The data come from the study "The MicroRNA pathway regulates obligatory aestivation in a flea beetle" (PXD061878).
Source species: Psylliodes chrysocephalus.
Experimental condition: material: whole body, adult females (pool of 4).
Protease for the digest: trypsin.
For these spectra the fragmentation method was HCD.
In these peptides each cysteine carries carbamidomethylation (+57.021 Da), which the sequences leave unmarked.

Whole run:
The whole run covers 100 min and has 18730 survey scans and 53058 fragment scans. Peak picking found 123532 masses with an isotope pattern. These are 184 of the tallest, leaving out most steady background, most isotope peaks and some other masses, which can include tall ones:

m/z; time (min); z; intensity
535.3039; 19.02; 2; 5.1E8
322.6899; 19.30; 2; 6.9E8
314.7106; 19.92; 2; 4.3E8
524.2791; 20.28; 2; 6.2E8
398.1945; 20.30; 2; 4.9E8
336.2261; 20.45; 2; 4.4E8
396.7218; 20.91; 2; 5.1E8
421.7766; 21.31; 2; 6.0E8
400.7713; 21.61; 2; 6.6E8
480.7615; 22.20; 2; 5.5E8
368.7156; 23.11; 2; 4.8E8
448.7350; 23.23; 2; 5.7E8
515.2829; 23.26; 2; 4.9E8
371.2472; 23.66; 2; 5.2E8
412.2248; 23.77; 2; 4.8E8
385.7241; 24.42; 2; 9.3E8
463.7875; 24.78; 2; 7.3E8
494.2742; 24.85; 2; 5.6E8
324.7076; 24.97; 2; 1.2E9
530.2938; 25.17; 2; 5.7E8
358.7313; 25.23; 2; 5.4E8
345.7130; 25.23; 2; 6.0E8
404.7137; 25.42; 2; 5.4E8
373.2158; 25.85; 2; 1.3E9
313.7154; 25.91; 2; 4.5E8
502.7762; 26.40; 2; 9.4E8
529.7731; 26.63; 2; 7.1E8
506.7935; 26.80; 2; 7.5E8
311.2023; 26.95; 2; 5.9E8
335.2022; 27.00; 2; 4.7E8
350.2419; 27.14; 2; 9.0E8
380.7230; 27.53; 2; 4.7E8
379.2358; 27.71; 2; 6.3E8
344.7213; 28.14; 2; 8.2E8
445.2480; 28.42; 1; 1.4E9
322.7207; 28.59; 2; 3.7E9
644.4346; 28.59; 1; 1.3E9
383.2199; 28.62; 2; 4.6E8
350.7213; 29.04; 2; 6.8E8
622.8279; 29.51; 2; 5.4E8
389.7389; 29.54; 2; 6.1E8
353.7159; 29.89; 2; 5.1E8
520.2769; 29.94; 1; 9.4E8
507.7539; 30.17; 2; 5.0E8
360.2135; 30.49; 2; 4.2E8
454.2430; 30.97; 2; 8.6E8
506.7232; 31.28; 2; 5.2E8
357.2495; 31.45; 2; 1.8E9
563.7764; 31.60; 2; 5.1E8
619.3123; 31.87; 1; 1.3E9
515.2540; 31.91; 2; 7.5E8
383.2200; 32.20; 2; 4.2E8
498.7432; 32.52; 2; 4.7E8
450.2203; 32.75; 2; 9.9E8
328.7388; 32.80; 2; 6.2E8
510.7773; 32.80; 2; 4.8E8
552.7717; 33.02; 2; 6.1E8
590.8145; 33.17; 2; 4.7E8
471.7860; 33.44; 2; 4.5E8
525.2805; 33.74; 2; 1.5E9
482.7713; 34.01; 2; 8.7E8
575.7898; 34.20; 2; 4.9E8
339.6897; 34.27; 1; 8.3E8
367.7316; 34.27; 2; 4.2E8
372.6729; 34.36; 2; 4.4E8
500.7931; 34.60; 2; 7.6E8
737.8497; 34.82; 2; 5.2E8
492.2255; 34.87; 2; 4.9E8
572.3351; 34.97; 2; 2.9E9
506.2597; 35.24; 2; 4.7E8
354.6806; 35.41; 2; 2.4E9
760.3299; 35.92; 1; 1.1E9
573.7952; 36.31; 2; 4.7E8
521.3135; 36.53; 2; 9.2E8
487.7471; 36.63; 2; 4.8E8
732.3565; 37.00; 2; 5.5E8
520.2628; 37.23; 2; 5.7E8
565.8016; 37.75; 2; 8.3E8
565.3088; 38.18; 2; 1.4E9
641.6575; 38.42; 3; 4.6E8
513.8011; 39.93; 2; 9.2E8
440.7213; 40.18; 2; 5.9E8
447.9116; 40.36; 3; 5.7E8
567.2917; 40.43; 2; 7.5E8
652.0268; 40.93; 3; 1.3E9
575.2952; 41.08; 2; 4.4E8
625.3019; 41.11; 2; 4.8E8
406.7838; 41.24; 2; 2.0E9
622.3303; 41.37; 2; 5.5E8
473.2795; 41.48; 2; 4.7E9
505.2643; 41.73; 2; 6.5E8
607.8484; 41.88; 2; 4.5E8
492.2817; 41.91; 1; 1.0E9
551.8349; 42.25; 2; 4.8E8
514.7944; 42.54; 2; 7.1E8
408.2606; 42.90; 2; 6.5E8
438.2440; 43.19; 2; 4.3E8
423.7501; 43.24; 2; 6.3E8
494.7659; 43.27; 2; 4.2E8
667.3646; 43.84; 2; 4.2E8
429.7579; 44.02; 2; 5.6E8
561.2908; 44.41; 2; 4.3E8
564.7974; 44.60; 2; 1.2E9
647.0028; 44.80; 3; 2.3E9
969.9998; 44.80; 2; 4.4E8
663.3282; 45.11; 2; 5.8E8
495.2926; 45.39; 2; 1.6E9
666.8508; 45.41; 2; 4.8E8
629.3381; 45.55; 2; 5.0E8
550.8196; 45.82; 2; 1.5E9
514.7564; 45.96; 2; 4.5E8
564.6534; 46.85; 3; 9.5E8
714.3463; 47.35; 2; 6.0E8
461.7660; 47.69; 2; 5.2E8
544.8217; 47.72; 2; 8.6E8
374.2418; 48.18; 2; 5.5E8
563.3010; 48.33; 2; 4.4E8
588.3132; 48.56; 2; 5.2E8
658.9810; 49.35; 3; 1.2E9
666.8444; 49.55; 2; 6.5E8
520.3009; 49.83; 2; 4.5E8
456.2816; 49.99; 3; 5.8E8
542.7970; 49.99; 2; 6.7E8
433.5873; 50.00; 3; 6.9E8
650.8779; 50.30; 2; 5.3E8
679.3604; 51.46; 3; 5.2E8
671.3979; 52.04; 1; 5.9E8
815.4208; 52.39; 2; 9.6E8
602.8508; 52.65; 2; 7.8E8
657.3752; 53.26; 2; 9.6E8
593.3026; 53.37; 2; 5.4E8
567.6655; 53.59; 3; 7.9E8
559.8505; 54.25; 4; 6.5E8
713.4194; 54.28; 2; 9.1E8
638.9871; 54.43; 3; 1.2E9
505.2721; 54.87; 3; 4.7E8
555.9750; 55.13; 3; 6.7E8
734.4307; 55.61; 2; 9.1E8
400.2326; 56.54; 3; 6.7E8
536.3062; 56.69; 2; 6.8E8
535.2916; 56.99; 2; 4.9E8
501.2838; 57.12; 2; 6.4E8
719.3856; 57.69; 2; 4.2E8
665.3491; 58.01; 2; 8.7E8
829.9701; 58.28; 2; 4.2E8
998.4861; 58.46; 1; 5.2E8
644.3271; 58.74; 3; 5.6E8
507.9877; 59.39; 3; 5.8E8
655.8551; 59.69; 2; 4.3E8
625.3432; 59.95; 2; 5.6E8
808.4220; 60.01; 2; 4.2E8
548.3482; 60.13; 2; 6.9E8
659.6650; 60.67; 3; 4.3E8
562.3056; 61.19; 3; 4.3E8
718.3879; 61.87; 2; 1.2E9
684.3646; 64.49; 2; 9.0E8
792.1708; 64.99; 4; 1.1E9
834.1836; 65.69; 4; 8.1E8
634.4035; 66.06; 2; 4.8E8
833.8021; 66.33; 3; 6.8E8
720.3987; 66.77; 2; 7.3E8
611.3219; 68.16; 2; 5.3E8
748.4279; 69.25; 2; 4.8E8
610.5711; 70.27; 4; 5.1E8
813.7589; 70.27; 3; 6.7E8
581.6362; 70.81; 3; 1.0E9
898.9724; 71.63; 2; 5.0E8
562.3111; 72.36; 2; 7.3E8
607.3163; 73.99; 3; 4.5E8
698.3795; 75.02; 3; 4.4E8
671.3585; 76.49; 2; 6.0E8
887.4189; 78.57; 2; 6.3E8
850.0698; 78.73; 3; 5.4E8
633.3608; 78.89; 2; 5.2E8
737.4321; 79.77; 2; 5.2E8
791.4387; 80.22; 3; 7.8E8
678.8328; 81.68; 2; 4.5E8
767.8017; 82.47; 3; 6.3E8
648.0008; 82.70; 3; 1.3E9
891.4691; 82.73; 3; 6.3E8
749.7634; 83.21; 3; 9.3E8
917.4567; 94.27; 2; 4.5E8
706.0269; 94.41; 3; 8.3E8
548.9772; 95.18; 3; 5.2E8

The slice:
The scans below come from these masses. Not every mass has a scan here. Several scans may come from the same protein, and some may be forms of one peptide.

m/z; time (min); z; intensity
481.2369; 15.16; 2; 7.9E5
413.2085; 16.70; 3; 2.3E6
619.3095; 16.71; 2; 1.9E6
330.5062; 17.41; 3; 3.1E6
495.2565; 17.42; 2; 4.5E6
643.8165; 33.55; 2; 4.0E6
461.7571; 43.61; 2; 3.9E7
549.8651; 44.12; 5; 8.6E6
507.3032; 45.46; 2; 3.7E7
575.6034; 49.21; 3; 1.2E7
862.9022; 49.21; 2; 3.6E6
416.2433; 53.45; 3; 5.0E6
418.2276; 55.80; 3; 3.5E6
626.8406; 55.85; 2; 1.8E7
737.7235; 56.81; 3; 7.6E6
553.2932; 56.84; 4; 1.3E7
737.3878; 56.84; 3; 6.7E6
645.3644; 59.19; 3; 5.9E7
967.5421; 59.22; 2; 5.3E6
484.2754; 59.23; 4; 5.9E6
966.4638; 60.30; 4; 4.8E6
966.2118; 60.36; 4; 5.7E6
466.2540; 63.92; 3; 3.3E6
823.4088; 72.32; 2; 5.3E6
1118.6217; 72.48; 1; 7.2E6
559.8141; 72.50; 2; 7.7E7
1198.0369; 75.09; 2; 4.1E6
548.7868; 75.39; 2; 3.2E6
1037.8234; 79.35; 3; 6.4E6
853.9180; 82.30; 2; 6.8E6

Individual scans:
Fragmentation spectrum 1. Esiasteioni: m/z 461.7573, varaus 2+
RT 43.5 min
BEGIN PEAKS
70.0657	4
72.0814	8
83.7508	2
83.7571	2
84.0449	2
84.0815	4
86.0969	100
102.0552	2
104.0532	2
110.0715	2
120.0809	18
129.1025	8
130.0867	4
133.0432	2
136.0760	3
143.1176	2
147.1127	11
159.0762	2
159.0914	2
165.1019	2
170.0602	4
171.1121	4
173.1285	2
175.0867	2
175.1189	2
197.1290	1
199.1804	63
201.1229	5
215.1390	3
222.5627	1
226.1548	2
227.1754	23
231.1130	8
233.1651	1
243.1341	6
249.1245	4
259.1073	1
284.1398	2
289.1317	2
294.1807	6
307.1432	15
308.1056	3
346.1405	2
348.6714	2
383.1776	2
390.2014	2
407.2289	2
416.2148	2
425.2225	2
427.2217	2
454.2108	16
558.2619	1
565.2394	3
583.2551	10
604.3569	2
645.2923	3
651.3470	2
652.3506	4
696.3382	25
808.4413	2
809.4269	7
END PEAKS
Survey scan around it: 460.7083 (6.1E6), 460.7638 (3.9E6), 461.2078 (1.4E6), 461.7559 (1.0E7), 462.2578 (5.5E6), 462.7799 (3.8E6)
Peaks accounted for: 147.1127 is y1 +K, 307.1432 is y2 +C, 454.2108 is y3 +F, 583.2551 is y4 +E, 696.3382 is y5 +L, 348.6714 is y5^2, 809.4269 is y6 +L, 227.1754 is b2 +LL, 129.1025 is y1-H2O, 130.0867 is y1-NH3, 289.1317 is y2-H2O, 565.2394 is y4-H2O, 199.1804 is a2, 215.1390 is internal-LE-CO, 243.1341 is internal-LE, 308.1056 is internal-FC, 390.2014 is internal-LEF, 84.0449 is imm. E-H2O, 84.0815 is imm. K-NH3, 86.0969 is imm. L/I, 102.0552 is imm. E, 120.0809 is imm. F, 133.0432 is imm. C(cam)
Assignment: LLLEFCK (prob. 99%)

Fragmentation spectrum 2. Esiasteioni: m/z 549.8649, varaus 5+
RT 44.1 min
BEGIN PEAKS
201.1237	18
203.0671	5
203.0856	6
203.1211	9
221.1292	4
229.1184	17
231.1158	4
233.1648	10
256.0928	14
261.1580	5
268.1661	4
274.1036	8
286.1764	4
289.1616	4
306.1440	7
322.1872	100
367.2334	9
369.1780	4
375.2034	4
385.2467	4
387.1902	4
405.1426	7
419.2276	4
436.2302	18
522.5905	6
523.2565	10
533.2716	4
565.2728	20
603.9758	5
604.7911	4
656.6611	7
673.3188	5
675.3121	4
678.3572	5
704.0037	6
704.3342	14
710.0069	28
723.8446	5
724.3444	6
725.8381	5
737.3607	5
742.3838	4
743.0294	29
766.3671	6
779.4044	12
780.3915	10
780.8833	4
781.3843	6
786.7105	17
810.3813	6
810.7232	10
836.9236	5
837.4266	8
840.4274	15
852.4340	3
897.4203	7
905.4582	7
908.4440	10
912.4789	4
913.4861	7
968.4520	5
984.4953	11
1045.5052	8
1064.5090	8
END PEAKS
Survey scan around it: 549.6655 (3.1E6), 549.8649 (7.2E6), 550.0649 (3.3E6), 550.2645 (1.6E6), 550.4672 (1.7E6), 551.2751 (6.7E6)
Peaks accounted for: 289.1616 is y2 +NR, 436.2302 is y3 +F, 565.2728 is y4 +E, 678.3572 is y5 +L, 779.4044 is y6 +T, 908.4440 is y7 +E, 1045.5052 is y8 +H, 523.2565 is y8^2, 604.7911 is y9^2 +Y, 673.3188 is y10^2 +H, 723.8446 is y11^2 +T, 780.3915 is y12^2 +I, 836.9236 is y13^2 +L, 905.4582 is y14^2 +H, 603.9758 is y14^3, 984.4953 is y16^2 +GT, 656.6611 is y16^3, 1064.5090 is y17^2 +C, 710.0069 is y17^3, 743.0294 is y18^3 +V, 786.7105 is y19^3 +M, 810.3813 is y20^3 +A, 229.1184 is b2 +ID, 387.1902 is b4 +SA, 369.1780 is b4-H2O, 201.1237 is a2, 203.0671 is internal-DS, 203.0856 is internal-AM, 203.1211 is internal-MV-CO, 231.1158 is internal-MV, 256.0928 is internal-DSA-H2O, 274.1036 is internal-DSA, 405.1426 is internal-DSAM, 724.3444 is y11^2 13C, 810.7232 is y20^3 13C, 837.4266 is y13^2 13C
Assignment: IDSAMVCGTHLITHYHETLEFNR with an M+1 precursor (prob. 99%)

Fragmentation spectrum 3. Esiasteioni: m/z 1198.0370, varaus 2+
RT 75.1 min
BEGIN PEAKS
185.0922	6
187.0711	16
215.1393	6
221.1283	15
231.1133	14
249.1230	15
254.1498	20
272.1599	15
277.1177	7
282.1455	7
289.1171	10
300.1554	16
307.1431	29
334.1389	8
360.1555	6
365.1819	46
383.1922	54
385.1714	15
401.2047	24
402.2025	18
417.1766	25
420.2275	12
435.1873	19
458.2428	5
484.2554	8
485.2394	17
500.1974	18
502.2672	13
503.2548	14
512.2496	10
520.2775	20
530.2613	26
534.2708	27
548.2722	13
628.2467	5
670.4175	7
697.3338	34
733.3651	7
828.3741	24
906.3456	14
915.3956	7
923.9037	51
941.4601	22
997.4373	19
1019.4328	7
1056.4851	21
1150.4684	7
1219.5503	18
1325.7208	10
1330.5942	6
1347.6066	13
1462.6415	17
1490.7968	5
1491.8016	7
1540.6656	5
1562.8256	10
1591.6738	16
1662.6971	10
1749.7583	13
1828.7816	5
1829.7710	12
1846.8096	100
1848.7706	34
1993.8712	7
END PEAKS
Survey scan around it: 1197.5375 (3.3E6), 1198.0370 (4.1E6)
Peaks accounted for: 307.1431 is y2 +CK, 420.2275 is y3 +L, 534.2708 is y4 +N, 697.3338 is y5 +Y, 828.3741 is y6 +M, 941.4601 is y7 +L, 1056.4851 is y8 +D, 1219.5503 is y9 +Y, 1347.6066 is y10 +Q, 1462.6415 is y11 +D, 1591.6738 is y12 +E, 1749.7583 is y14 +SA, 1846.8096 is y15 +P, 923.9037 is y15^2, 1993.8712 is y16 +F, 997.4373 is y16^2, 187.0711 is b2 +EG, 300.1554 is b3 +I, 401.2047 is b4 +T, 548.2722 is b5 +F, 1828.7816 is y15-H2O, 1829.7710 is y15-NH3, 915.3956 is y15-NH3^2, 282.1455 is b3-H2O, 383.1922 is b4-H2O, 530.2613 is b5-H2O, 272.1599 is a3, 520.2775 is a5, 185.0922 is internal-PS, 215.1393 is internal-IT, 221.1283 is internal-TF-CO, 231.1133 is internal-TF-H2O, 249.1230 is internal-TF, 385.1714 is internal-PSAE, 500.1974 is internal-PSAED
Assignment: EGITFPSAEDQYDLMYNLCK with an M+1 precursor (prob. 99%)

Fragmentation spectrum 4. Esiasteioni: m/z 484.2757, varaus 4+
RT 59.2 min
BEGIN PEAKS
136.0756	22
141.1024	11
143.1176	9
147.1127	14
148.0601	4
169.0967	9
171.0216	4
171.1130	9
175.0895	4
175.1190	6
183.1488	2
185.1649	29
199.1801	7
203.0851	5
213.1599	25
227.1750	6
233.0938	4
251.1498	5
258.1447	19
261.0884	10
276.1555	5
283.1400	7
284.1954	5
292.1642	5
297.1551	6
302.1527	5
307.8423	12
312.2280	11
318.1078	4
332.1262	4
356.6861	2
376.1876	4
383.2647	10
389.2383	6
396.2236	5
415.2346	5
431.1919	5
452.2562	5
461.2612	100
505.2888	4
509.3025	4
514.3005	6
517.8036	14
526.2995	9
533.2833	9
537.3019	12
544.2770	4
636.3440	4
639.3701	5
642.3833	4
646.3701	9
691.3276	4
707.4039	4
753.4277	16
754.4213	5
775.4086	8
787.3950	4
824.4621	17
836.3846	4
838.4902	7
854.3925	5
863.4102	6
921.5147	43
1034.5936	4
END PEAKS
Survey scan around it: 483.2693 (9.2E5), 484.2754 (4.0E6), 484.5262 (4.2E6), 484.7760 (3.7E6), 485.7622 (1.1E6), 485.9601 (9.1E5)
Peaks accounted for: 147.1127 is y1 +K, 276.1555 is y2 +E, 389.2383 is y3 +L, 526.2995 is y4 +H, 753.4277 is y6 +NL, 824.4621 is y7 +A, 921.5147 is y8 +P, 461.2612 is y8^2, 307.8423 is y8^3, 1034.5936 is y9 +I, 517.8036 is y9^2, 646.3701 is y12^2 +SGI, 213.1599 is b2 +VL, 312.2280 is b3 +V, 383.2647 is b4 +A, 514.3005 is b5 +M, 787.3950 is b8 +ESG, 258.1447 is y2-H2O, 452.2562 is y8-H2O^2, 185.1649 is a2, 141.1024 is internal-PA-CO, 143.1176 is internal-VA-CO, 169.0967 is internal-PA, 171.1130 is internal-VA, 175.0895 is internal-AM-CO, 199.1801 is internal-II-CO, 203.0851 is internal-AM, 227.1750 is internal-II, 233.0938 is internal-ME-CO, 251.1498 is internal-LH, 261.0884 is internal-ME, 283.1400 is internal-PAN, 284.1954 is internal-LVA, 302.1527 is internal-VAM, 332.1262 is internal-AME, 396.2236 is internal-IPAN, 415.2346 is internal-LVAM, 533.2833 is internal-PANLH
Assignment: VLVAMESGIIPANLHLEK (prob. 99%)

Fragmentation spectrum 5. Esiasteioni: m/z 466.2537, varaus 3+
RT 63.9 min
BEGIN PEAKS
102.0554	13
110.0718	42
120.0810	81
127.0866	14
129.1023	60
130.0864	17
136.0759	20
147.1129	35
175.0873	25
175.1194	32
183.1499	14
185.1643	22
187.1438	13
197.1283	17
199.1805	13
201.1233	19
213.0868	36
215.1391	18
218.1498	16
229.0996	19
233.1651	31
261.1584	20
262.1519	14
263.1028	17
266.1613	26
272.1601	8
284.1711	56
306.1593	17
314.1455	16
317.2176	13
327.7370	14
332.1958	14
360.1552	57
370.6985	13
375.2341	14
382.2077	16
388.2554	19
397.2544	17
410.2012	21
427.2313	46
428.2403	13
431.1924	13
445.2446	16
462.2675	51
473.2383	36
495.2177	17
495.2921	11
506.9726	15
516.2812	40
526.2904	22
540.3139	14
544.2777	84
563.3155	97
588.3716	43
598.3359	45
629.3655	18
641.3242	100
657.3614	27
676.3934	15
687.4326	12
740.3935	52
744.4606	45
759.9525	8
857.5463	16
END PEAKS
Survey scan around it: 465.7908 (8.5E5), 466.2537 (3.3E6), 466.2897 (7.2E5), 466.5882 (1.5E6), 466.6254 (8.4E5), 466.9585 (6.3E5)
Peaks accounted for: 147.1129 is y1 +K, 284.1711 is y2 +H, 397.2544 is y3 +I, 641.3242 is y5 +DE, 740.3935 is y6 +V, 370.6985 is y6^2, 213.0868 is b2 +PD, 360.1552 is b3 +F, 473.2383 is b4 +L, 544.2777 is b5 +A, 657.3614 is b6 +L, 129.1023 is y1-H2O, 130.0864 is y1-NH3, 266.1613 is y2-H2O, 445.2446 is a4, 516.2812 is a5, 629.3655 is a6, 332.1958 is internal-FLA, 495.2177 is internal-DEIH, 102.0554 is imm. E, 110.0718 is imm. H, 120.0810 is imm. F
Assignment: PDFLALVDEIHK (prob. 99%)

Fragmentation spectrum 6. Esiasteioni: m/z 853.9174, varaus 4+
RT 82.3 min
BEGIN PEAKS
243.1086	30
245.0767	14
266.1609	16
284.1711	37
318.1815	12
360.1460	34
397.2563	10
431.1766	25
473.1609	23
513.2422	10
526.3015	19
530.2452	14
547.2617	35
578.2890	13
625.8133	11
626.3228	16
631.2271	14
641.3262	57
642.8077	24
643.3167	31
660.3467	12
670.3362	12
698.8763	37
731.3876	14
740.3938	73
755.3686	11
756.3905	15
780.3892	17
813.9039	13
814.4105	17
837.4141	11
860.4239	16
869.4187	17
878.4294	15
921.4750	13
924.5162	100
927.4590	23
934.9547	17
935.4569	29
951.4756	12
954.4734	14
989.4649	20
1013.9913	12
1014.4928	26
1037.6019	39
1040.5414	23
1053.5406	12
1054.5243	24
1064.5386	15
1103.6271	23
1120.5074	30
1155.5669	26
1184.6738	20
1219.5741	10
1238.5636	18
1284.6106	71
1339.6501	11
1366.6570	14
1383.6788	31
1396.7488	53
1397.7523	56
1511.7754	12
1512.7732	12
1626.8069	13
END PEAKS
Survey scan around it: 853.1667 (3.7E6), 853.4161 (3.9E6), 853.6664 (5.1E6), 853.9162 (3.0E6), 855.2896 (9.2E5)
Peaks accounted for: 284.1711 is y2 +HK, 397.2563 is y3 +I, 526.3015 is y4 +E, 641.3262 is y5 +D, 740.3938 is y6 +V, 924.5162 is y8 +AL, 1037.6019 is y9 +L, 1184.6738 is y10 +F, 1396.7488 is y12 +PD, 698.8763 is y12^2, 1511.7754 is y13 +D, 756.3905 is y13^2, 1626.8069 is y14 +D, 813.9039 is y14^2, 934.9547 is y16^2 +NQ, 1013.9913 is y18^2 +SA, 431.1766 is b4, 530.2452 is b5 +V, 780.3892 is b7 +IH, 927.4590 is b8 +F, 1040.5414 is b9 +L, 1155.5669 is b10 +D, 578.2890 is b10^2, 1284.6106 is b11 +E, 642.8077 is b11^2, 1383.6788 is b12 +V, 266.1609 is y2-H2O, 869.4187 is y15-NH3^2, 1054.5243 is y19-H2O^2, 243.1086 is internal-NQ, 245.0767 is internal-DE, 473.1609 is internal-NQDD, 513.2422 is internal-HFLD, 814.4105 is y14^2 13C, 935.4569 is y16^2 13C, 1014.4928 is y18^2 13C, 1397.7523 is y12 13C, 1512.7732 is y13 13C
Assignment: TEEAVIHFLDEVSANQDDPDFLALVDEIHK with an M+3 precursor (prob. 98%)

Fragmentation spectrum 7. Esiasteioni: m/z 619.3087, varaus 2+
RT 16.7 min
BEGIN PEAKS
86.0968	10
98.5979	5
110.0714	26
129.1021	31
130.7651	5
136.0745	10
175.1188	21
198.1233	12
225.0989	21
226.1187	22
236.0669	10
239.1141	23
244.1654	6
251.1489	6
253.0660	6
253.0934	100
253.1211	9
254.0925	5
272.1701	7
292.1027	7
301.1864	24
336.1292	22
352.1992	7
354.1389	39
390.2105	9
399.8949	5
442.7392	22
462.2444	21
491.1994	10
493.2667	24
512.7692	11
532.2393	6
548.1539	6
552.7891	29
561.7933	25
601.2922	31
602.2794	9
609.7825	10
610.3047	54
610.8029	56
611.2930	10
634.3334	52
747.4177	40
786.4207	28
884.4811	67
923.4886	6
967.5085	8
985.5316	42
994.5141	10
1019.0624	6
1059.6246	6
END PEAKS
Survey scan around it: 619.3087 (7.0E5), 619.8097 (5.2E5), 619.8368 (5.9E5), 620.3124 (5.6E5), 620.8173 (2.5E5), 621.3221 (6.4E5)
Peaks accounted for: 175.1188 is y1 +R, 390.2105 is y3 +TN, 634.3334 is y5 +MI, 747.4177 is y6 +I, 884.4811 is y7 +H, 442.7392 is y7^2, 985.5316 is y8 +T, 493.2667 is y8^2, 561.7933 is y9^2 +H, 253.0934 is b2 +DH, 354.1389 is b3 +T, 491.1994 is b4 +H, 967.5085 is y8-H2O, 552.7891 is y9-H2O^2, 336.1292 is b3-H2O, 225.0989 is a2, 610.3047 is precursor-H2O^2, 610.8029 is precursor-NH3^2, 239.1141 is internal-HT, 251.1489 is internal-HI, 352.1992 is internal-THI, 86.0968 is imm. L/I, 110.0714 is imm. H
Assignment: DHTHIMITNR (prob. 99%)

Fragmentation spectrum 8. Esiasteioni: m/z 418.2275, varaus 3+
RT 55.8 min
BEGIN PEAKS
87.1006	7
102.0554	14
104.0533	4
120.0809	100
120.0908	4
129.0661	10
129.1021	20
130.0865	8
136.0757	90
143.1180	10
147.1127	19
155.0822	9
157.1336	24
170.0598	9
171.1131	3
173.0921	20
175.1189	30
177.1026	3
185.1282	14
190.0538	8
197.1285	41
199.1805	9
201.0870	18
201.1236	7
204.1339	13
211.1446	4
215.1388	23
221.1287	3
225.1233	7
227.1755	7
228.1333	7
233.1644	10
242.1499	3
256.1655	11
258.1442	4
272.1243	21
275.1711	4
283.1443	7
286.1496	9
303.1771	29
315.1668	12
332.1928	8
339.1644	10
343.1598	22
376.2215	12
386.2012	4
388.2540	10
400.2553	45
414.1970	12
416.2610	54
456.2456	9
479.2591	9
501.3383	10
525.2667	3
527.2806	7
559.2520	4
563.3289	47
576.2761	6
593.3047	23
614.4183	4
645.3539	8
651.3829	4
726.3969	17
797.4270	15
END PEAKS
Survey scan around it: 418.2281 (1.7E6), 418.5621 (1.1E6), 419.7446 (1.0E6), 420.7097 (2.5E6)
Peaks accounted for: 175.1189 is y1 +R, 303.1771 is y2 +Q, 416.2610 is y3 +L, 563.3289 is y4 +F, 726.3969 is y5 +Y, 797.4270 is y6 +A, 201.0870 is b2 +AE, 272.1243 is b3 +A, 343.1598 is b4 +A, 456.2456 is b5 +I, 527.2806 is b6 +A, 286.1496 is y2-NH3, 173.0921 is a2, 315.1668 is a4, 157.1336 is internal-AI-CO, 185.1282 is internal-AI, 242.1499 is internal-LQ, 256.1655 is internal-AAI, 102.0554 is imm. E, 120.0809 is imm. F, 136.0757 is imm. Y
Assignment: AEAAIAYFLQR (prob. 99%)

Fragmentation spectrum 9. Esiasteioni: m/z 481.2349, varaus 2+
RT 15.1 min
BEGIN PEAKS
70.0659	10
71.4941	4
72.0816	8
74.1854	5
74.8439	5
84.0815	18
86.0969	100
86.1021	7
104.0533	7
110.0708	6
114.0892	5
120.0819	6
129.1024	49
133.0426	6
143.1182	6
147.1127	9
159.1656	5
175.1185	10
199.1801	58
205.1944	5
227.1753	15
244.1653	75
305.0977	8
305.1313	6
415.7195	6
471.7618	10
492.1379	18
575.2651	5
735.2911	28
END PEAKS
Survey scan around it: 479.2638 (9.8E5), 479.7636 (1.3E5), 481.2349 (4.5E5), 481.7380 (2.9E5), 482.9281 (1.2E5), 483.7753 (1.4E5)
Peaks accounted for: 147.1127 is y1 +K, 244.1653 is y2 +P, 575.2651 is y5 +SED, 735.2911 is y6 +C, 227.1753 is b2 +II, 129.1024 is y1-H2O, 199.1801 is a2, 492.1379 is internal-CSED, 70.0659 is imm. P, 84.0815 is imm. K-NH3, 86.0969 is imm. L/I, 133.0426 is imm. C(cam)
Assignment: IICSEDPK (prob. 65%)

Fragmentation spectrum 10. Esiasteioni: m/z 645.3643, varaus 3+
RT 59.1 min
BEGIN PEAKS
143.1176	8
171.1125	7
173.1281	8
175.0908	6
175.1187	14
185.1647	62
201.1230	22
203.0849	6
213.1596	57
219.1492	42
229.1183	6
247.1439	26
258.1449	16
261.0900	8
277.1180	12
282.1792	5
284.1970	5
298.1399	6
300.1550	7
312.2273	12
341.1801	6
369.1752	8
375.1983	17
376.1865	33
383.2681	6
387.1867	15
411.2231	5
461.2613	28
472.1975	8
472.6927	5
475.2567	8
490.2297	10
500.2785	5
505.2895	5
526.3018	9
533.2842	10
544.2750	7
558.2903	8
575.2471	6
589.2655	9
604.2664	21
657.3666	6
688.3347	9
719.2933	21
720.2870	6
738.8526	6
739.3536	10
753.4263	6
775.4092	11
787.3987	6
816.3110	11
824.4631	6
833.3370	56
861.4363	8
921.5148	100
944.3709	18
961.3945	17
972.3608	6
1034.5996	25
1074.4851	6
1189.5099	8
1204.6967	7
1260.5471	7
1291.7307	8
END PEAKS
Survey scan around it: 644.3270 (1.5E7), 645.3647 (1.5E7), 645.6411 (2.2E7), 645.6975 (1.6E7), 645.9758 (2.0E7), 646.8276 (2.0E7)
The same neutral mass as scan 4, in a different charge state and at about the same time. Recurring here: scan 4's b4, b8, y4, y6, y7, y8, y8^2 and y9.
Peaks accounted for: 526.3018 is y4, 753.4263 is y6 +NL, 824.4631 is y7 +A, 921.5148 is y8 +P, 461.2613 is y8^2, 1034.5996 is y9 +I, 1204.6967 is y11 +GI, 1291.7307 is y12 +S, 213.1596 is b2 +VL, 312.2273 is b3 +V, 383.2681 is b4 +A, 787.3987 is b8, 258.1449 is y2-H2O, 185.1647 is a2, 282.1792 is internal-IPA, 284.1970 is internal-LVA, 387.1867 is internal-ESGI, 533.2842 is internal-PANLH
Assignment: VLVAMESGIIPANLHLEK (prob. 99%)
Probable second peptide in the scan: VFEVSLADLQNDNDAER (3+), giving 175.1187 is y1, 247.1439 is b2, 375.1983 is y3, 376.1865 is b3, 475.2567 is b4, 604.2664 is y5, 719.2933 is y6, 833.3370 is y7, 861.4363 is b8, 961.3945 is y8, 1074.4851 is y9, 1189.5099 is y10, 1260.5471 is y11

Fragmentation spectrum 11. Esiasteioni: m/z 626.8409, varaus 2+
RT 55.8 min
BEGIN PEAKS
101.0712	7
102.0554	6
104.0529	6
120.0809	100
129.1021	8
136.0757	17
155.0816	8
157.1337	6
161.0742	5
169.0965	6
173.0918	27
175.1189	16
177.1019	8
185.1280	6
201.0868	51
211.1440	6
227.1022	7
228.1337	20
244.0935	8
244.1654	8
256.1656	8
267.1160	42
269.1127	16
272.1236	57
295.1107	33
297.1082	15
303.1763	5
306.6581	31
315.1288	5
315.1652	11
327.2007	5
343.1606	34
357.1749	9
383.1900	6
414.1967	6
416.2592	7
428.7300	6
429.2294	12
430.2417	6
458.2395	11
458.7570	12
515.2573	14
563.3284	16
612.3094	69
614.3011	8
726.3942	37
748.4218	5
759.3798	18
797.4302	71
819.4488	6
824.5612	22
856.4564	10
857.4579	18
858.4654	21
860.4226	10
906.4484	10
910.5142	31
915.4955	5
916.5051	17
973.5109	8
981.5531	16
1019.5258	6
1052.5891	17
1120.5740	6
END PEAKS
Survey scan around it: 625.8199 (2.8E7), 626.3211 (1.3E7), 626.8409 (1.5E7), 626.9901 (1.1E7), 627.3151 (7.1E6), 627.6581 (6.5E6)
Same neutral mass as scan 8, in a different charge state and at about the same time. The peaks in common include scan 8's b3, b4, y1, y2, y3, y4, y5 and y6.
Peaks accounted for: 175.1189 is y1 +R, 303.1763 is y2 +Q, 416.2592 is y3 +L, 563.3284 is y4 +F, 726.3942 is y5 +Y, 797.4302 is y6 +A, 910.5142 is y7 +I, 981.5531 is y8 +A, 1052.5891 is y9 +A, 201.0868 is b2 +AE, 272.1236 is b3 +A, 343.1606 is b4 +A, 173.0918 is a2, 315.1652 is a4, 157.1337 is internal-AI-CO, 185.1280 is internal-AI, 256.1656 is internal-AAI, 327.2007 is internal-AAIA, 101.0712 is imm. Q, 102.0554 is imm. E, 120.0809 is imm. F, 136.0757 is imm. Y
Assignment: AEAAIAYFLQR (prob. 99%)

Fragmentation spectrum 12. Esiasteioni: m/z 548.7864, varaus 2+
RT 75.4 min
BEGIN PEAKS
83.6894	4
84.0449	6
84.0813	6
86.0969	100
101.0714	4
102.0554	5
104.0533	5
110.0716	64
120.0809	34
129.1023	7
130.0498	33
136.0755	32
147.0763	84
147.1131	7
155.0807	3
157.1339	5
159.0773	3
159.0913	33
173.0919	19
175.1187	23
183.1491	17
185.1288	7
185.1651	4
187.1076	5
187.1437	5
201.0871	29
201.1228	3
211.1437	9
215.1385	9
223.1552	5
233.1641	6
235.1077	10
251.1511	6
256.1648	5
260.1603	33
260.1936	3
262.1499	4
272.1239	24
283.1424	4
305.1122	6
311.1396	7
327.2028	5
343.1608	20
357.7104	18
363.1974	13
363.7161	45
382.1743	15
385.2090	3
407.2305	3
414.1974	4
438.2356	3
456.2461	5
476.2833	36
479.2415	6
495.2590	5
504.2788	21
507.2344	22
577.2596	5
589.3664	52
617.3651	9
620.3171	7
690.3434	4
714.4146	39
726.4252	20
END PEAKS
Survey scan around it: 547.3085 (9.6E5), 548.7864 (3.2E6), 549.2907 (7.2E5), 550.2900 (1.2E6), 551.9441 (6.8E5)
Compared with scan 8, this peptide measures about 156.10 Da lighter. The peaks in common include that scan's b2, b3, b4 and b5. Moved by the same mass: scan 8's y2 to 147.0763 (y1 here), y3 to 260.1603 (y2 here), y4 to 407.2305 (y3 here).
Peaks accounted for: 147.0763 is y1 +Q, 260.1603 is y2 +L, 407.2305 is y3 +F, 201.0871 is b2 +AE, 272.1239 is b3 +A, 343.1608 is b4 +A, 456.2461 is b5 +I, 690.3434 is b7 +AY, 130.0498 is y1-NH3, 438.2356 is b5-H2O, 173.0919 is a2, 157.1339 is internal-AI-CO, 185.1288 is internal-AI, 235.1077 is internal-AY, 256.1648 is internal-AAI, 283.1424 is internal-YF-CO, 311.1396 is internal-YF, 327.2028 is internal-AAIA, 382.1743 is internal-AYF, 385.2090 is internal-EAAI, 495.2590 is internal-IAYF, 84.0449 is imm. E-H2O, 86.0969 is imm. L/I, 101.0714 is imm. Q, 102.0554 is imm. E, 120.0809 is imm. F, 136.0755 is imm. Y
Assignment: AEAAIAYFLQ (prob. 99%)

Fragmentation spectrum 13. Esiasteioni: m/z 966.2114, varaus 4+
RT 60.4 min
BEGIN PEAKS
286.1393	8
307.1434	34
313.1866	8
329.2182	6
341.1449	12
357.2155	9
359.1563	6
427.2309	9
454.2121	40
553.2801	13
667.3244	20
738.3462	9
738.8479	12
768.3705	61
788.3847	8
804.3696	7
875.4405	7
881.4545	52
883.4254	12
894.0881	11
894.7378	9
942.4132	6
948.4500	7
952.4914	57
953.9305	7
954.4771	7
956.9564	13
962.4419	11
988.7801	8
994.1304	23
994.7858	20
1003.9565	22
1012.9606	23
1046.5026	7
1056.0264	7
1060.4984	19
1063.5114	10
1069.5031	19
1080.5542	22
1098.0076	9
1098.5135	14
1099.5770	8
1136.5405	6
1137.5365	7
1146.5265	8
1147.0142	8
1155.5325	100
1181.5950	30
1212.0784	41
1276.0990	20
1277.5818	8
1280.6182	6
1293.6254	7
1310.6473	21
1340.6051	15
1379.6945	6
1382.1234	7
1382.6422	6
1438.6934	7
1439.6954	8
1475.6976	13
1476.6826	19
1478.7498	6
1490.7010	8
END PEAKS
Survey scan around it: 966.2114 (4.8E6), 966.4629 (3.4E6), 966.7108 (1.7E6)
Peaks accounted for: 307.1434 is y2 +CK, 454.2121 is y3 +F, 553.2801 is y4 +V, 667.3244 is y5 +N, 768.3705 is y6 +T, 881.4545 is y7 +I, 952.4914 is y8 +A, 1080.5542 is y9 +Q, 1181.5950 is y10 +T, 1310.6473 is y11 +E, 1438.6934 is y12 +Q, 313.1866 is b3 +VNV, 427.2309 is b4 +N, 875.4405 is b8, 804.3696 is b14^2, 962.4419 is b18^2, 1012.9606 is b19^2 +T, 1069.5031 is b20^2 +I, 1098.0076 is b21^2 +G, 1155.5325 is b22^2 +D, 1212.0784 is b23^2 +I, 1276.0990 is b24^2 +Q, 1340.6051 is b25^2 +E, 894.0881 is b25^3, 1490.7010 is b28^2 +TQA, 994.1304 is b28^3, 1136.5405 is b32^3, 1063.5114 is y9-NH3, 1293.6254 is y11-NH3, 953.9305 is b18-NH3^2, 1003.9565 is b19-H2O^2, 1060.4984 is b20-H2O^2, 1146.5265 is b22-H2O^2, 1147.0142 is b22-NH3^2, 1382.1234 is b26-H2O^2, 1382.6422 is b26-NH3^2, 286.1393 is internal-IGD, 341.1449 is internal-QET-H2O, 359.1563 is internal-QET, 1098.5135 is b21^2 13C, 1439.6954 is y12 13C
Assignment: VNVNPHDVTYMEAHGTGTTIGDIQETQAITNVFCK with an M+1 precursor (prob. 99%)

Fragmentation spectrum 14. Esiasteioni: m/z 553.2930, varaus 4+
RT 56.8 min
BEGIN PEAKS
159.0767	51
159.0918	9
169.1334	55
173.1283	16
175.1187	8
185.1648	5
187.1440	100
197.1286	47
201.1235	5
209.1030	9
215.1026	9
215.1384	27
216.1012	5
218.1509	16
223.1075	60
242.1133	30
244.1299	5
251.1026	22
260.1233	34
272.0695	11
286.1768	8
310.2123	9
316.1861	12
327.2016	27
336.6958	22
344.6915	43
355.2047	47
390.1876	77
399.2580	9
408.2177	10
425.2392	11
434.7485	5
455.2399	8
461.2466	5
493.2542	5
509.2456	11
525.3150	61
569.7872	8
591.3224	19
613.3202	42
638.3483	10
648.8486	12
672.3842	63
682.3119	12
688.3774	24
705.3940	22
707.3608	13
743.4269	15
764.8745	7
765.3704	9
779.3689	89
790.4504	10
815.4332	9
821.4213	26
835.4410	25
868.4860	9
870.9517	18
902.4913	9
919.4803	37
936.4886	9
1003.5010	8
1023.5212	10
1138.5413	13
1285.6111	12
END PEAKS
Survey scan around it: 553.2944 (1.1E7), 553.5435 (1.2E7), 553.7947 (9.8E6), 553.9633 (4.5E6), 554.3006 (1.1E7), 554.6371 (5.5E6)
Peaks accounted for: 218.1509 is y2 +AK, 355.2047 is y3 +H, 525.3150 is y5 +GI, 672.3842 is y6 +F, 336.6958 is y6^2, 835.4410 is y7 +Y, 936.4886 is y8 +T, 1023.5212 is y9 +S, 1138.5413 is y10 +D, 569.7872 is y10^2, 1285.6111 is y11 +F, 707.3608 is y12^2 +K, 764.8745 is y13^2 +D, 821.4213 is y14^2 +I, 870.9517 is y15^2 +V, 919.4803 is y16^2 +P, 613.3202 is y16^3, 159.0767 is b2 +SA, 260.1233 is b3 +T, 201.1235 is y2-NH3, 242.1133 is b3-H2O, 286.1768 is internal-ATL, 310.2123 is internal-LPV, 425.2392 is internal-PVID, 455.2399 is internal-FGIH, 765.3704 is y13^2 13C
Assignment: SATLPVIDKFDSTYFGIHAK (prob. 99%)

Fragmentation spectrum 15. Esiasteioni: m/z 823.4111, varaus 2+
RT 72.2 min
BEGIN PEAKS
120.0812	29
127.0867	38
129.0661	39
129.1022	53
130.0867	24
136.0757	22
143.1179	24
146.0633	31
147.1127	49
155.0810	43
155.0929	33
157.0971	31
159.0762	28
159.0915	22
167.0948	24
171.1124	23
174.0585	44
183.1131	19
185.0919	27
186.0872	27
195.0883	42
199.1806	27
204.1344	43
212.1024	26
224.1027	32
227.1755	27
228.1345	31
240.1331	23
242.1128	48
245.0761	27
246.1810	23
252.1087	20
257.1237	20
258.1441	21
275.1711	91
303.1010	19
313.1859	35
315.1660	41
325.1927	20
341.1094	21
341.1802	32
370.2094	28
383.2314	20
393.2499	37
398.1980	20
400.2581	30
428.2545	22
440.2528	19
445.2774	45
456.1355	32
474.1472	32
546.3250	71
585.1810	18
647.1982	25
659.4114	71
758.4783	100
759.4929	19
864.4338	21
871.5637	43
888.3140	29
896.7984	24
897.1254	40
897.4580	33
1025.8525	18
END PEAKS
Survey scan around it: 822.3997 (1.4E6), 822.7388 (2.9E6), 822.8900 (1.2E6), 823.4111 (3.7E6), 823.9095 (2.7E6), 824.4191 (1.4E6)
Peaks accounted for: 147.1127 is y1 +K, 204.1344 is y2 +G, 275.1711 is y3 +A, 445.2774 is y5 +GI, 546.3250 is y6 +T, 659.4114 is y7 +I, 758.4783 is y8 +V, 871.5637 is y9 +I, 174.0585 is b1 +(+42.01)-M, 303.1010 is b2 +E, 647.1982 is b5 +DND, 129.1022 is y1-H2O, 130.0867 is y1-NH3, 258.1441 is y3-NH3, 428.2545 is y5-NH3, 146.0633 is a1, 474.1472 is internal-EDND
Assignment: (+42.01)-MEDNDQIVITGIAGK (prob. 99%)

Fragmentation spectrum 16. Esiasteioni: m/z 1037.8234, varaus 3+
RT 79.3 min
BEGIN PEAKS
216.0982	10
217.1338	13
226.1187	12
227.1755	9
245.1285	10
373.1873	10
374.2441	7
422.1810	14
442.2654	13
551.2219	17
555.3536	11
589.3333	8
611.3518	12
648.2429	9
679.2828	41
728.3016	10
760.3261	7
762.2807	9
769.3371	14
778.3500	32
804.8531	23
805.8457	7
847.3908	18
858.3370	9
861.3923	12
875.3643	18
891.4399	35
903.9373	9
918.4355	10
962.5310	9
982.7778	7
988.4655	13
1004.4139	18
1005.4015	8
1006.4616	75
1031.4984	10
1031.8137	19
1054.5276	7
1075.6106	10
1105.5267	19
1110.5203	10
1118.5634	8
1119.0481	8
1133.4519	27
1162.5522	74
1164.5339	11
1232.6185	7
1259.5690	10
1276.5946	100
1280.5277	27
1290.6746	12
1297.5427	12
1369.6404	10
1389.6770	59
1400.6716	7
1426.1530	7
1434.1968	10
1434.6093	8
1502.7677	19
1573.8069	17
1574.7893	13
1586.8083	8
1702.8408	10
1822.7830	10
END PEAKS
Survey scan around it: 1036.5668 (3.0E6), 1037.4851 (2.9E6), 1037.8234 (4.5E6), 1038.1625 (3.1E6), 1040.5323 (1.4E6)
Peaks accounted for: 422.1810 is y3 +CSR, 551.2219 is y4 +E, 679.2828 is y5 +Q, 778.3500 is y6 +V, 891.4399 is y7 +L, 1006.4616 is y8 +D, 1105.5267 is y9 +V, 1162.5522 is y10 +G, 1276.5946 is y11 +N, 1389.6770 is y12 +L, 1502.7677 is y13 +L, 1573.8069 is y14 +A, 1702.8408 is y15 +E, 1118.5634 is y19^2, 1369.6404 is y23^2, 245.1285 is b2 +FP, 373.1873 is b3 +Q, 648.2429 is b5 +CD, 762.2807 is b6 +N, 875.3643 is b7 +I, 1004.4139 is b8 +E, 1133.4519 is b9 +E, 1280.5277 is b10 +F, 769.3371 is b12^2 +KE, 804.8531 is b13^2 +A, 861.3923 is b14^2 +L, 1110.5203 is b19^2, 988.4655 is y8-H2O, 1259.5690 is y11-NH3, 858.3370 is b7-NH3, 217.1338 is a2, 1031.4984 is precursor-H2O^3, 1031.8137 is precursor-NH3^3, 226.1187 is internal-PQ, 227.1755 is internal-LL, 442.2654 is internal-KEAL, 728.3016 is internal-PQCDNI
Assignment: FPQCDNIEEFKEALLNGVDLVQECSR with an M+1 precursor (prob. 95%)

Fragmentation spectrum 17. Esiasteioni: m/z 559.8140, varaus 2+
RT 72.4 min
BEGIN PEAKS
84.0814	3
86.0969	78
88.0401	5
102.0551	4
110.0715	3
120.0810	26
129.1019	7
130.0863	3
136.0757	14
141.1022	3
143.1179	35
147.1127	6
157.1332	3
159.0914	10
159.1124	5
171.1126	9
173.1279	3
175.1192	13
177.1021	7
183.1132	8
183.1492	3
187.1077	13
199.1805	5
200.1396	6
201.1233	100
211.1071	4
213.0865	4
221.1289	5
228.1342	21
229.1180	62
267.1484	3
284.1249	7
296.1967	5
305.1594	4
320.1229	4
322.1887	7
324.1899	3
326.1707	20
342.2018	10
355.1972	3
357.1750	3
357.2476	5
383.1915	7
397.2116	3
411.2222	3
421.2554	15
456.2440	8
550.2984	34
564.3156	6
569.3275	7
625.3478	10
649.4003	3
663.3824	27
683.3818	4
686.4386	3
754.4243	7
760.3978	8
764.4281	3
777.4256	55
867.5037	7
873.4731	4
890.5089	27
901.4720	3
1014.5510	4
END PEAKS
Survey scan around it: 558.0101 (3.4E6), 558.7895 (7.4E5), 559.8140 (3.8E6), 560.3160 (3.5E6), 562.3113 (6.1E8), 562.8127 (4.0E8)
Peaks accounted for: 175.1192 is y1 +R, 322.1887 is y2 +F, 421.2554 is y3 +V, 550.2984 is y4 +E, 663.3824 is y5 +I, 777.4256 is y6 +N, 890.5089 is y7 +L, 229.1180 is b2 +DL, 342.2018 is b3 +L, 456.2440 is b4 +N, 569.3275 is b5 +I, 305.1594 is y2-NH3, 760.3978 is y6-NH3, 211.1071 is b2-H2O, 324.1899 is b3-H2O, 88.0401 is a1, 201.1233 is a2, 200.1396 is internal-LN-CO, 228.1342 is internal-LN, 357.1750 is internal-NIE, 86.0969 is imm. L/I, 102.0551 is imm. E, 120.0810 is imm. F
Assignment: DLLNIEVFR (prob. 99%)

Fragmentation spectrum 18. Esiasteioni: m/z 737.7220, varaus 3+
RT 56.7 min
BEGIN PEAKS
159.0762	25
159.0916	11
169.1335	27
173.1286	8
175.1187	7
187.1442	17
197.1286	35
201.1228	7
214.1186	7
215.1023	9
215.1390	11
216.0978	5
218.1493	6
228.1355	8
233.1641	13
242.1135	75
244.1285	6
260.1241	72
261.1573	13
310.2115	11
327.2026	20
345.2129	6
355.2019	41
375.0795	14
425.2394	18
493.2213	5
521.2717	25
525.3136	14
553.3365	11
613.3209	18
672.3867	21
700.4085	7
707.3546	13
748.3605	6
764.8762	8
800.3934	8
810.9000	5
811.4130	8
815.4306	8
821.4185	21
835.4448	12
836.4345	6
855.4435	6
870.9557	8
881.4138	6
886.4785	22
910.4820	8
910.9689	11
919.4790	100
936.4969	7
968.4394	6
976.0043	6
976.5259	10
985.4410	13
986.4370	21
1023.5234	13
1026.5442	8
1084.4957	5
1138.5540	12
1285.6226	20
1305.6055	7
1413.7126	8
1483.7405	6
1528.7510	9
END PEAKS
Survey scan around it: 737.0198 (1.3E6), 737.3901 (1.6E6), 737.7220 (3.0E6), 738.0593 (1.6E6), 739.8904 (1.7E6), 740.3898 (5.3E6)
Peaks accounted for: 218.1493 is y2 +AK, 525.3136 is y5 +GIH, 672.3867 is y6 +F, 835.4448 is y7 +Y, 936.4969 is y8 +T, 1023.5234 is y9 +S, 1138.5540 is y10 +D, 1285.6226 is y11 +F, 1413.7126 is y12 +K, 707.3546 is y12^2, 1528.7510 is y13 +D, 764.8762 is y13^2, 821.4185 is y14^2 +I, 870.9557 is y15^2 +V, 919.4790 is y16^2 +P, 1026.5442 is y18^2 +TL, 159.0762 is b2 +SA, 260.1241 is b3 +T, 201.1228 is y2-NH3, 910.4820 is y16-H2O^2, 910.9689 is y16-NH3^2, 242.1135 is b3-H2O, 169.1335 is internal-PV-CO, 187.1442 is internal-TL-CO, 197.1286 is internal-PV, 215.1390 is internal-TL, 244.1285 is internal-DK, 310.2115 is internal-LPV, 425.2394 is internal-PVID, 553.3365 is internal-PVIDK
Assignment: SATLPVIDKFDSTYFGIHAK with an M+1 precursor (prob. 99%)

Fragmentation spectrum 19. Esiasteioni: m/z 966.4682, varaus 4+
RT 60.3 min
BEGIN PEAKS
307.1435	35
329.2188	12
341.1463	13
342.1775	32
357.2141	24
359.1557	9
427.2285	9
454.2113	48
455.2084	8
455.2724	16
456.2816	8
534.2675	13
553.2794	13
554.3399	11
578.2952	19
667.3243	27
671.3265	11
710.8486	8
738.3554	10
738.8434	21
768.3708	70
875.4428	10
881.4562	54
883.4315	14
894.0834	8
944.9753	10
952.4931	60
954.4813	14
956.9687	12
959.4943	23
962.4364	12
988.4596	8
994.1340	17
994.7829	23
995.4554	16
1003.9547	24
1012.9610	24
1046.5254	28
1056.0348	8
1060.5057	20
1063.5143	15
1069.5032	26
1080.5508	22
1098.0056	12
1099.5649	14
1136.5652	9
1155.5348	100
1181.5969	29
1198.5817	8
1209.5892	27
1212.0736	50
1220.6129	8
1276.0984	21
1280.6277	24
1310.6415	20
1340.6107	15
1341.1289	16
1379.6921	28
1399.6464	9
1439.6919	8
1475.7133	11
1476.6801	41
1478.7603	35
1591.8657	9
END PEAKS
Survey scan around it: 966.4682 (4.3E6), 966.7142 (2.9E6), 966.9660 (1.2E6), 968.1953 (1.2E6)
Peaks accounted for: 307.1435 is y2 +CK, 454.2113 is y3 +F, 553.2794 is y4 +V, 667.3243 is y5 +N, 768.3708 is y6 +T, 881.4562 is y7 +I, 952.4931 is y8 +A, 1080.5508 is y9 +Q, 1181.5969 is y10 +T, 1310.6415 is y11 +E, 427.2285 is b4, 875.4428 is b8, 962.4364 is b18^2, 1012.9610 is b19^2 +T, 1069.5032 is b20^2 +I, 1098.0056 is b21^2 +G, 1155.5348 is b22^2 +D, 1212.0736 is b23^2 +I, 1276.0984 is b24^2 +Q, 1340.6107 is b25^2 +E, 894.0834 is b25^3, 994.1340 is b28^3 +TQA, 1063.5143 is y9-NH3, 710.8486 is y12-H2O^2, 1003.9547 is b19-H2O^2, 1060.5057 is b20-H2O^2, 341.1463 is internal-QET-H2O, 359.1557 is internal-QET
Assignment: VNVNPHDVTYMEAHGTGTTIGDIQETQAITNVFCK with an M+2 precursor (prob. 90%)

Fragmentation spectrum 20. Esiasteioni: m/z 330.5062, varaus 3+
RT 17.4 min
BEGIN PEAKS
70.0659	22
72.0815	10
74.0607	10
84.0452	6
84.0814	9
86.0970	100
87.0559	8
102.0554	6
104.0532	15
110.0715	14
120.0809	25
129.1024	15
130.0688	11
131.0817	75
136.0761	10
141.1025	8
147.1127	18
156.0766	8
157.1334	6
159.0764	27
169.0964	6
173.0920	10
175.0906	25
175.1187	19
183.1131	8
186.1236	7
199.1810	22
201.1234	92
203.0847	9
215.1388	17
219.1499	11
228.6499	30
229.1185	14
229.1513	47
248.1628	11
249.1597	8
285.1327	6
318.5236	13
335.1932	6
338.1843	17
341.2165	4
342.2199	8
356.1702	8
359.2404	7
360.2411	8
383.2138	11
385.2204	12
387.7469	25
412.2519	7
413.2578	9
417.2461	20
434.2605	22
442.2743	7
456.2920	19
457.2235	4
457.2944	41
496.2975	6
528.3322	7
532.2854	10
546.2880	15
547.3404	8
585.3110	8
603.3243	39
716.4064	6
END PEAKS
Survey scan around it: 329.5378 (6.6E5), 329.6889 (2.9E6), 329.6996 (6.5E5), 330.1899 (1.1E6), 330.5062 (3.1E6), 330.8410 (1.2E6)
Peaks accounted for: 147.1127 is y1 +K, 74.0607 is y1^2, 248.1628 is y2 +T, 385.2204 is y3 +H, 532.2854 is y4 +F, 603.3243 is y5 +A, 716.4064 is y6 +I, 159.0764 is b2 +SA, 129.1024 is y1-H2O, 585.3110 is y5-H2O, 131.0817 is a2, 356.1702 is internal-AFH, 84.0814 is imm. K-NH3, 86.0970 is imm. L/I, 110.0715 is imm. H, 120.0809 is imm. F
Assignment: SADIAFHTK (prob. 99%)

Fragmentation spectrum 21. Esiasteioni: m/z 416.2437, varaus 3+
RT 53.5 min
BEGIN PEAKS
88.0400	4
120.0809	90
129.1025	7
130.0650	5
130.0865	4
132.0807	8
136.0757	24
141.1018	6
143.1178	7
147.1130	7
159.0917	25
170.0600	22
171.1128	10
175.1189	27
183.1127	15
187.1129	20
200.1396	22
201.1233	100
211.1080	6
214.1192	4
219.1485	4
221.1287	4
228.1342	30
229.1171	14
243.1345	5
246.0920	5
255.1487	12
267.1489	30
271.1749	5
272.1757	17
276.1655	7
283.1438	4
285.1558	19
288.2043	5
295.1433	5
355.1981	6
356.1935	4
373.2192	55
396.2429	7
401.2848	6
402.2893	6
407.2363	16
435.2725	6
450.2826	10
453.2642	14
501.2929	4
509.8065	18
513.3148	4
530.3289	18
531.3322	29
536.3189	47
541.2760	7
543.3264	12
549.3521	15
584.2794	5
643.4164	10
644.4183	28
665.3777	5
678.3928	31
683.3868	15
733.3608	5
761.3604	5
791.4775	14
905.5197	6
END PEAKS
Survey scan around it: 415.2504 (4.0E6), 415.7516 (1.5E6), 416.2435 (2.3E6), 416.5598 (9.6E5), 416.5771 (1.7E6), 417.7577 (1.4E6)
Compared with scan 17, this peptide measures about 128.10 Da heavier. Shared peaks include scan 17's b2. Moved by the same mass: that scan's y2 to 450.2826 (y3 here), y3 to 549.3521 (y4 here), y4 to 678.3928 (y5 here), y5 to 791.4775 (y6 here), y6 to 905.5197 (y7 here).
Peaks accounted for: 147.1130 is y1 +K, 450.2826 is y3 +FR, 549.3521 is y4 +V, 678.3928 is y5 +E, 791.4775 is y6 +I, 396.2429 is y6^2, 905.5197 is y7 +N, 453.2642 is y7^2, 509.8065 is y8^2 +L, 229.1171 is b2 +DL, 129.1025 is y1-H2O, 130.0865 is y1-NH3, 501.2929 is y8-NH3^2, 211.1080 is b2-H2O, 88.0400 is a1, 201.1233 is a2, 120.0809 is imm. F
Assignment: DLLNIEVFRK (prob. 99%)

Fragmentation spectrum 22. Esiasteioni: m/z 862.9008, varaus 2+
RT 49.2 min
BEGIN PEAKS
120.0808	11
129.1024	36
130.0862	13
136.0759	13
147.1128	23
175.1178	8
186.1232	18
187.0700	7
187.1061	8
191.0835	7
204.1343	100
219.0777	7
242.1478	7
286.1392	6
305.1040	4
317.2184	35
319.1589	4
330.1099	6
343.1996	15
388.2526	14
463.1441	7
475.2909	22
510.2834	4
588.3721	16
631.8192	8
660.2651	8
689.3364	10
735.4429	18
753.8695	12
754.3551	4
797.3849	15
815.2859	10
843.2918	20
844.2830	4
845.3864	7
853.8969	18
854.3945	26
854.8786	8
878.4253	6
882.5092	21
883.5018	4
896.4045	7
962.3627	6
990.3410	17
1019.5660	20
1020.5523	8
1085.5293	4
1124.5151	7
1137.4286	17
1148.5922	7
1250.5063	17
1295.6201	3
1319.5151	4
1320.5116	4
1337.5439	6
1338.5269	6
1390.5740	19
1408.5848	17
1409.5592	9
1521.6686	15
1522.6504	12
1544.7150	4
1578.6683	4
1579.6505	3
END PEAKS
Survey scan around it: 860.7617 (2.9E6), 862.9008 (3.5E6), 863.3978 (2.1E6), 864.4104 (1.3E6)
Peaks accounted for: 147.1128 is y1 +K, 204.1343 is y2 +G, 317.2184 is y3 +I, 388.2526 is y4 +A, 475.2909 is y5 +S, 588.3721 is y6 +L, 735.4429 is y7 +F, 882.5092 is y8 +F, 1019.5660 is y9 +H, 510.2834 is y9^2, 1148.5922 is y10 +E, 631.8192 is y11^2 +N, 689.3364 is y12^2 +D, 753.8695 is y13^2 +E, 797.3849 is y14^2 +S, 219.0777 is b2 +MS, 463.1441 is b4 +ED, 843.2918 is b7 +NEH, 1137.4286 is b9 +FF, 1250.5063 is b10 +L, 1337.5439 is b11 +S, 1408.5848 is b12 +A, 1521.6686 is b13 +I, 1578.6683 is b14 +G, 129.1024 is y1-H2O, 130.0862 is y1-NH3, 186.1232 is y2-H2O, 187.1061 is y2-NH3, 330.1099 is b3-H2O, 1319.5151 is b11-H2O, 1320.5116 is b11-NH3, 660.2651 is b11-H2O^2, 1390.5740 is b12-H2O, 191.0835 is a2, 853.8969 is precursor-H2O^2, 854.3945 is precursor-NH3^2, 242.1478 is internal-AIG, 120.0808 is imm. F
Assignment: MSEDNEHFFLSAIGK (prob. 99%)

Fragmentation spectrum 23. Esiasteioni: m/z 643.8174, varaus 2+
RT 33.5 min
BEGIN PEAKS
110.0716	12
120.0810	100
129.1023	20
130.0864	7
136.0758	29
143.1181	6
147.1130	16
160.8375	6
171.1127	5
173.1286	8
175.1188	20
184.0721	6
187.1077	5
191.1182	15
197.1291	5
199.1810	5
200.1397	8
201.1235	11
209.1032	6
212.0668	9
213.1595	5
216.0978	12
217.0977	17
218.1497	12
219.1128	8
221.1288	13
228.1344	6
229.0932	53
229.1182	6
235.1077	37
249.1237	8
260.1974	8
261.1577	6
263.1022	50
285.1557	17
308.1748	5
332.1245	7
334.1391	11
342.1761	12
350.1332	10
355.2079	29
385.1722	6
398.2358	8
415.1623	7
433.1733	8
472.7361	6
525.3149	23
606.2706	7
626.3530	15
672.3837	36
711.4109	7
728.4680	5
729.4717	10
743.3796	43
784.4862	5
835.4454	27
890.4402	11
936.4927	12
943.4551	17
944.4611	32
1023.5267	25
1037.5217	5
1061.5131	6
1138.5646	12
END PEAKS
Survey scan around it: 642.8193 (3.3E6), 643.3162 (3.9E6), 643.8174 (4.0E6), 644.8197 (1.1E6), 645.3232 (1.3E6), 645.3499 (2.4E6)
Peaks accounted for: 147.1130 is y1 +K, 218.1497 is y2 +A, 355.2079 is y3 +H, 525.3149 is y5 +GI, 672.3837 is y6 +F, 835.4454 is y7 +Y, 936.4927 is y8 +T, 1023.5267 is y9 +S, 1138.5646 is y10 +D, 263.1022 is b2 +FD, 350.1332 is b3 +S, 129.1023 is y1-H2O, 130.0864 is y1-NH3, 200.1397 is y2-H2O, 201.1235 is y2-NH3, 332.1245 is b3-H2O, 433.1733 is b4-H2O, 235.1077 is a2, 143.1181 is internal-GI-CO, 171.1127 is internal-GI, 209.1032 is internal-HA, 110.0716 is imm. H, 120.0810 is imm. F, 136.0758 is imm. Y
Assignment: FDSTYFGIHAK with an M+1 precursor (prob. 99%)

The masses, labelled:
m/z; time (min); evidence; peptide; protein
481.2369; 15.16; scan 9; IICSEDPK (uncertain); Fatty acid synthase (A0A9P0G9W7), if the peptide is right
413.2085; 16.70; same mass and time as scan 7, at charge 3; DHTHIMITNR; Fatty acid synthase (A0A9P0G9W7)
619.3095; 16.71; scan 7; DHTHIMITNR; Fatty acid synthase (A0A9P0G9W7)
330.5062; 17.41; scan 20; SADIAFHTK; Fatty acid synthase (A0A9P0G9W7)
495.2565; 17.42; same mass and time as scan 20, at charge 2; SADIAFHTK; Fatty acid synthase (A0A9P0G9W7)
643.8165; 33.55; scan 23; FDSTYFGIHAK with an M+1 precursor; Fatty acid synthase (A0A9P0G9W7)
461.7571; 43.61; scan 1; LLLEFCK; Fatty acid synthase (A0A9P0G9W7)
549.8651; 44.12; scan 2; IDSAMVCGTHLITHYHETLEFNR with an M+1 precursor; Fatty acid synthase (A0A9P0G9W7)
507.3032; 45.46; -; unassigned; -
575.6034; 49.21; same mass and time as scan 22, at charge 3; MSEDNEHFFLSAIGK; Fatty acid synthase (A0A9P0G9W7)
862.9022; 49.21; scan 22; MSEDNEHFFLSAIGK; Fatty acid synthase (A0A9P0G9W7)
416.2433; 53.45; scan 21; DLLNIEVFRK; Fatty acid synthase (A0A9P0G9W7)
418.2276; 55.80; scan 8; AEAAIAYFLQR; Fatty acid synthase (A0A9P0G9W7)
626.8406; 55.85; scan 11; AEAAIAYFLQR; Fatty acid synthase (A0A9P0G9W7)
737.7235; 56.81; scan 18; SATLPVIDKFDSTYFGIHAK with an M+1 precursor; Fatty acid synthase (A0A9P0G9W7)
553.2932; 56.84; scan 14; SATLPVIDKFDSTYFGIHAK; Fatty acid synthase (A0A9P0G9W7)
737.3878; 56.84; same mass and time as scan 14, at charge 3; SATLPVIDKFDSTYFGIHAK; Fatty acid synthase (A0A9P0G9W7)
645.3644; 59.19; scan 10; VLVAMESGIIPANLHLEK; Fatty acid synthase (A0A9P0G9W7)
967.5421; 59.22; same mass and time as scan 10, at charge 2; VLVAMESGIIPANLHLEK; Fatty acid synthase (A0A9P0G9W7)
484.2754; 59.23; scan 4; VLVAMESGIIPANLHLEK; Fatty acid synthase (A0A9P0G9W7)
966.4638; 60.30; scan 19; VNVNPHDVTYMEAHGTGTTIGDIQETQAITNVFCK with an M+2 precursor; Fatty acid synthase (A0A9P0G9W7)
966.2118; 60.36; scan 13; VNVNPHDVTYMEAHGTGTTIGDIQETQAITNVFCK with an M+1 precursor; Fatty acid synthase (A0A9P0G9W7)
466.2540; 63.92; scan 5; PDFLALVDEIHK; Fatty acid synthase (A0A9P0G9W7)
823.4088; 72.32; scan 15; (+42.01)-MEDNDQIVITGIAGK; Fatty acid synthase (A0A9P0G9W7)
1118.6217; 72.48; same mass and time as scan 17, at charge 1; DLLNIEVFR; Fatty acid synthase (A0A9P0G9W7)
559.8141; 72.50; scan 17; DLLNIEVFR; Fatty acid synthase (A0A9P0G9W7)
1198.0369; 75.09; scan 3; EGITFPSAEDQYDLMYNLCK with an M+1 precursor; Fatty acid synthase (A0A9P0G9W7)
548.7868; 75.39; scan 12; AEAAIAYFLQ; Fatty acid synthase (A0A9P0G9W7)
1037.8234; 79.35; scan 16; FPQCDNIEEFKEALLNGVDLVQECSR with an M+1 precursor; Fatty acid synthase (A0A9P0G9W7)
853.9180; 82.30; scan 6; TEEAVIHFLDEVSANQDDPDFLALVDEIHK with an M+3 precursor; Fatty acid synthase (A0A9P0G9W7)

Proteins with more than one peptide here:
- Scans 1, 2, 3, 4, 5, 6, 7, 8, 10, 11, 12, 13, 14, 15, 16, 17, 18, 19, 20, 21, 22 and 23: 18 peptides of Fatty acid synthase (PSYICH_LOCUS3221, A0A9P0G9W7). These scans cover residues 1-41, 54-73, 182-204, 227-237, 261-280, 282-316, 346-363, 431-460, 508-517, 676-684, 692-698 and 777-801 of its 2318 residues. Scan 9 may belong here too.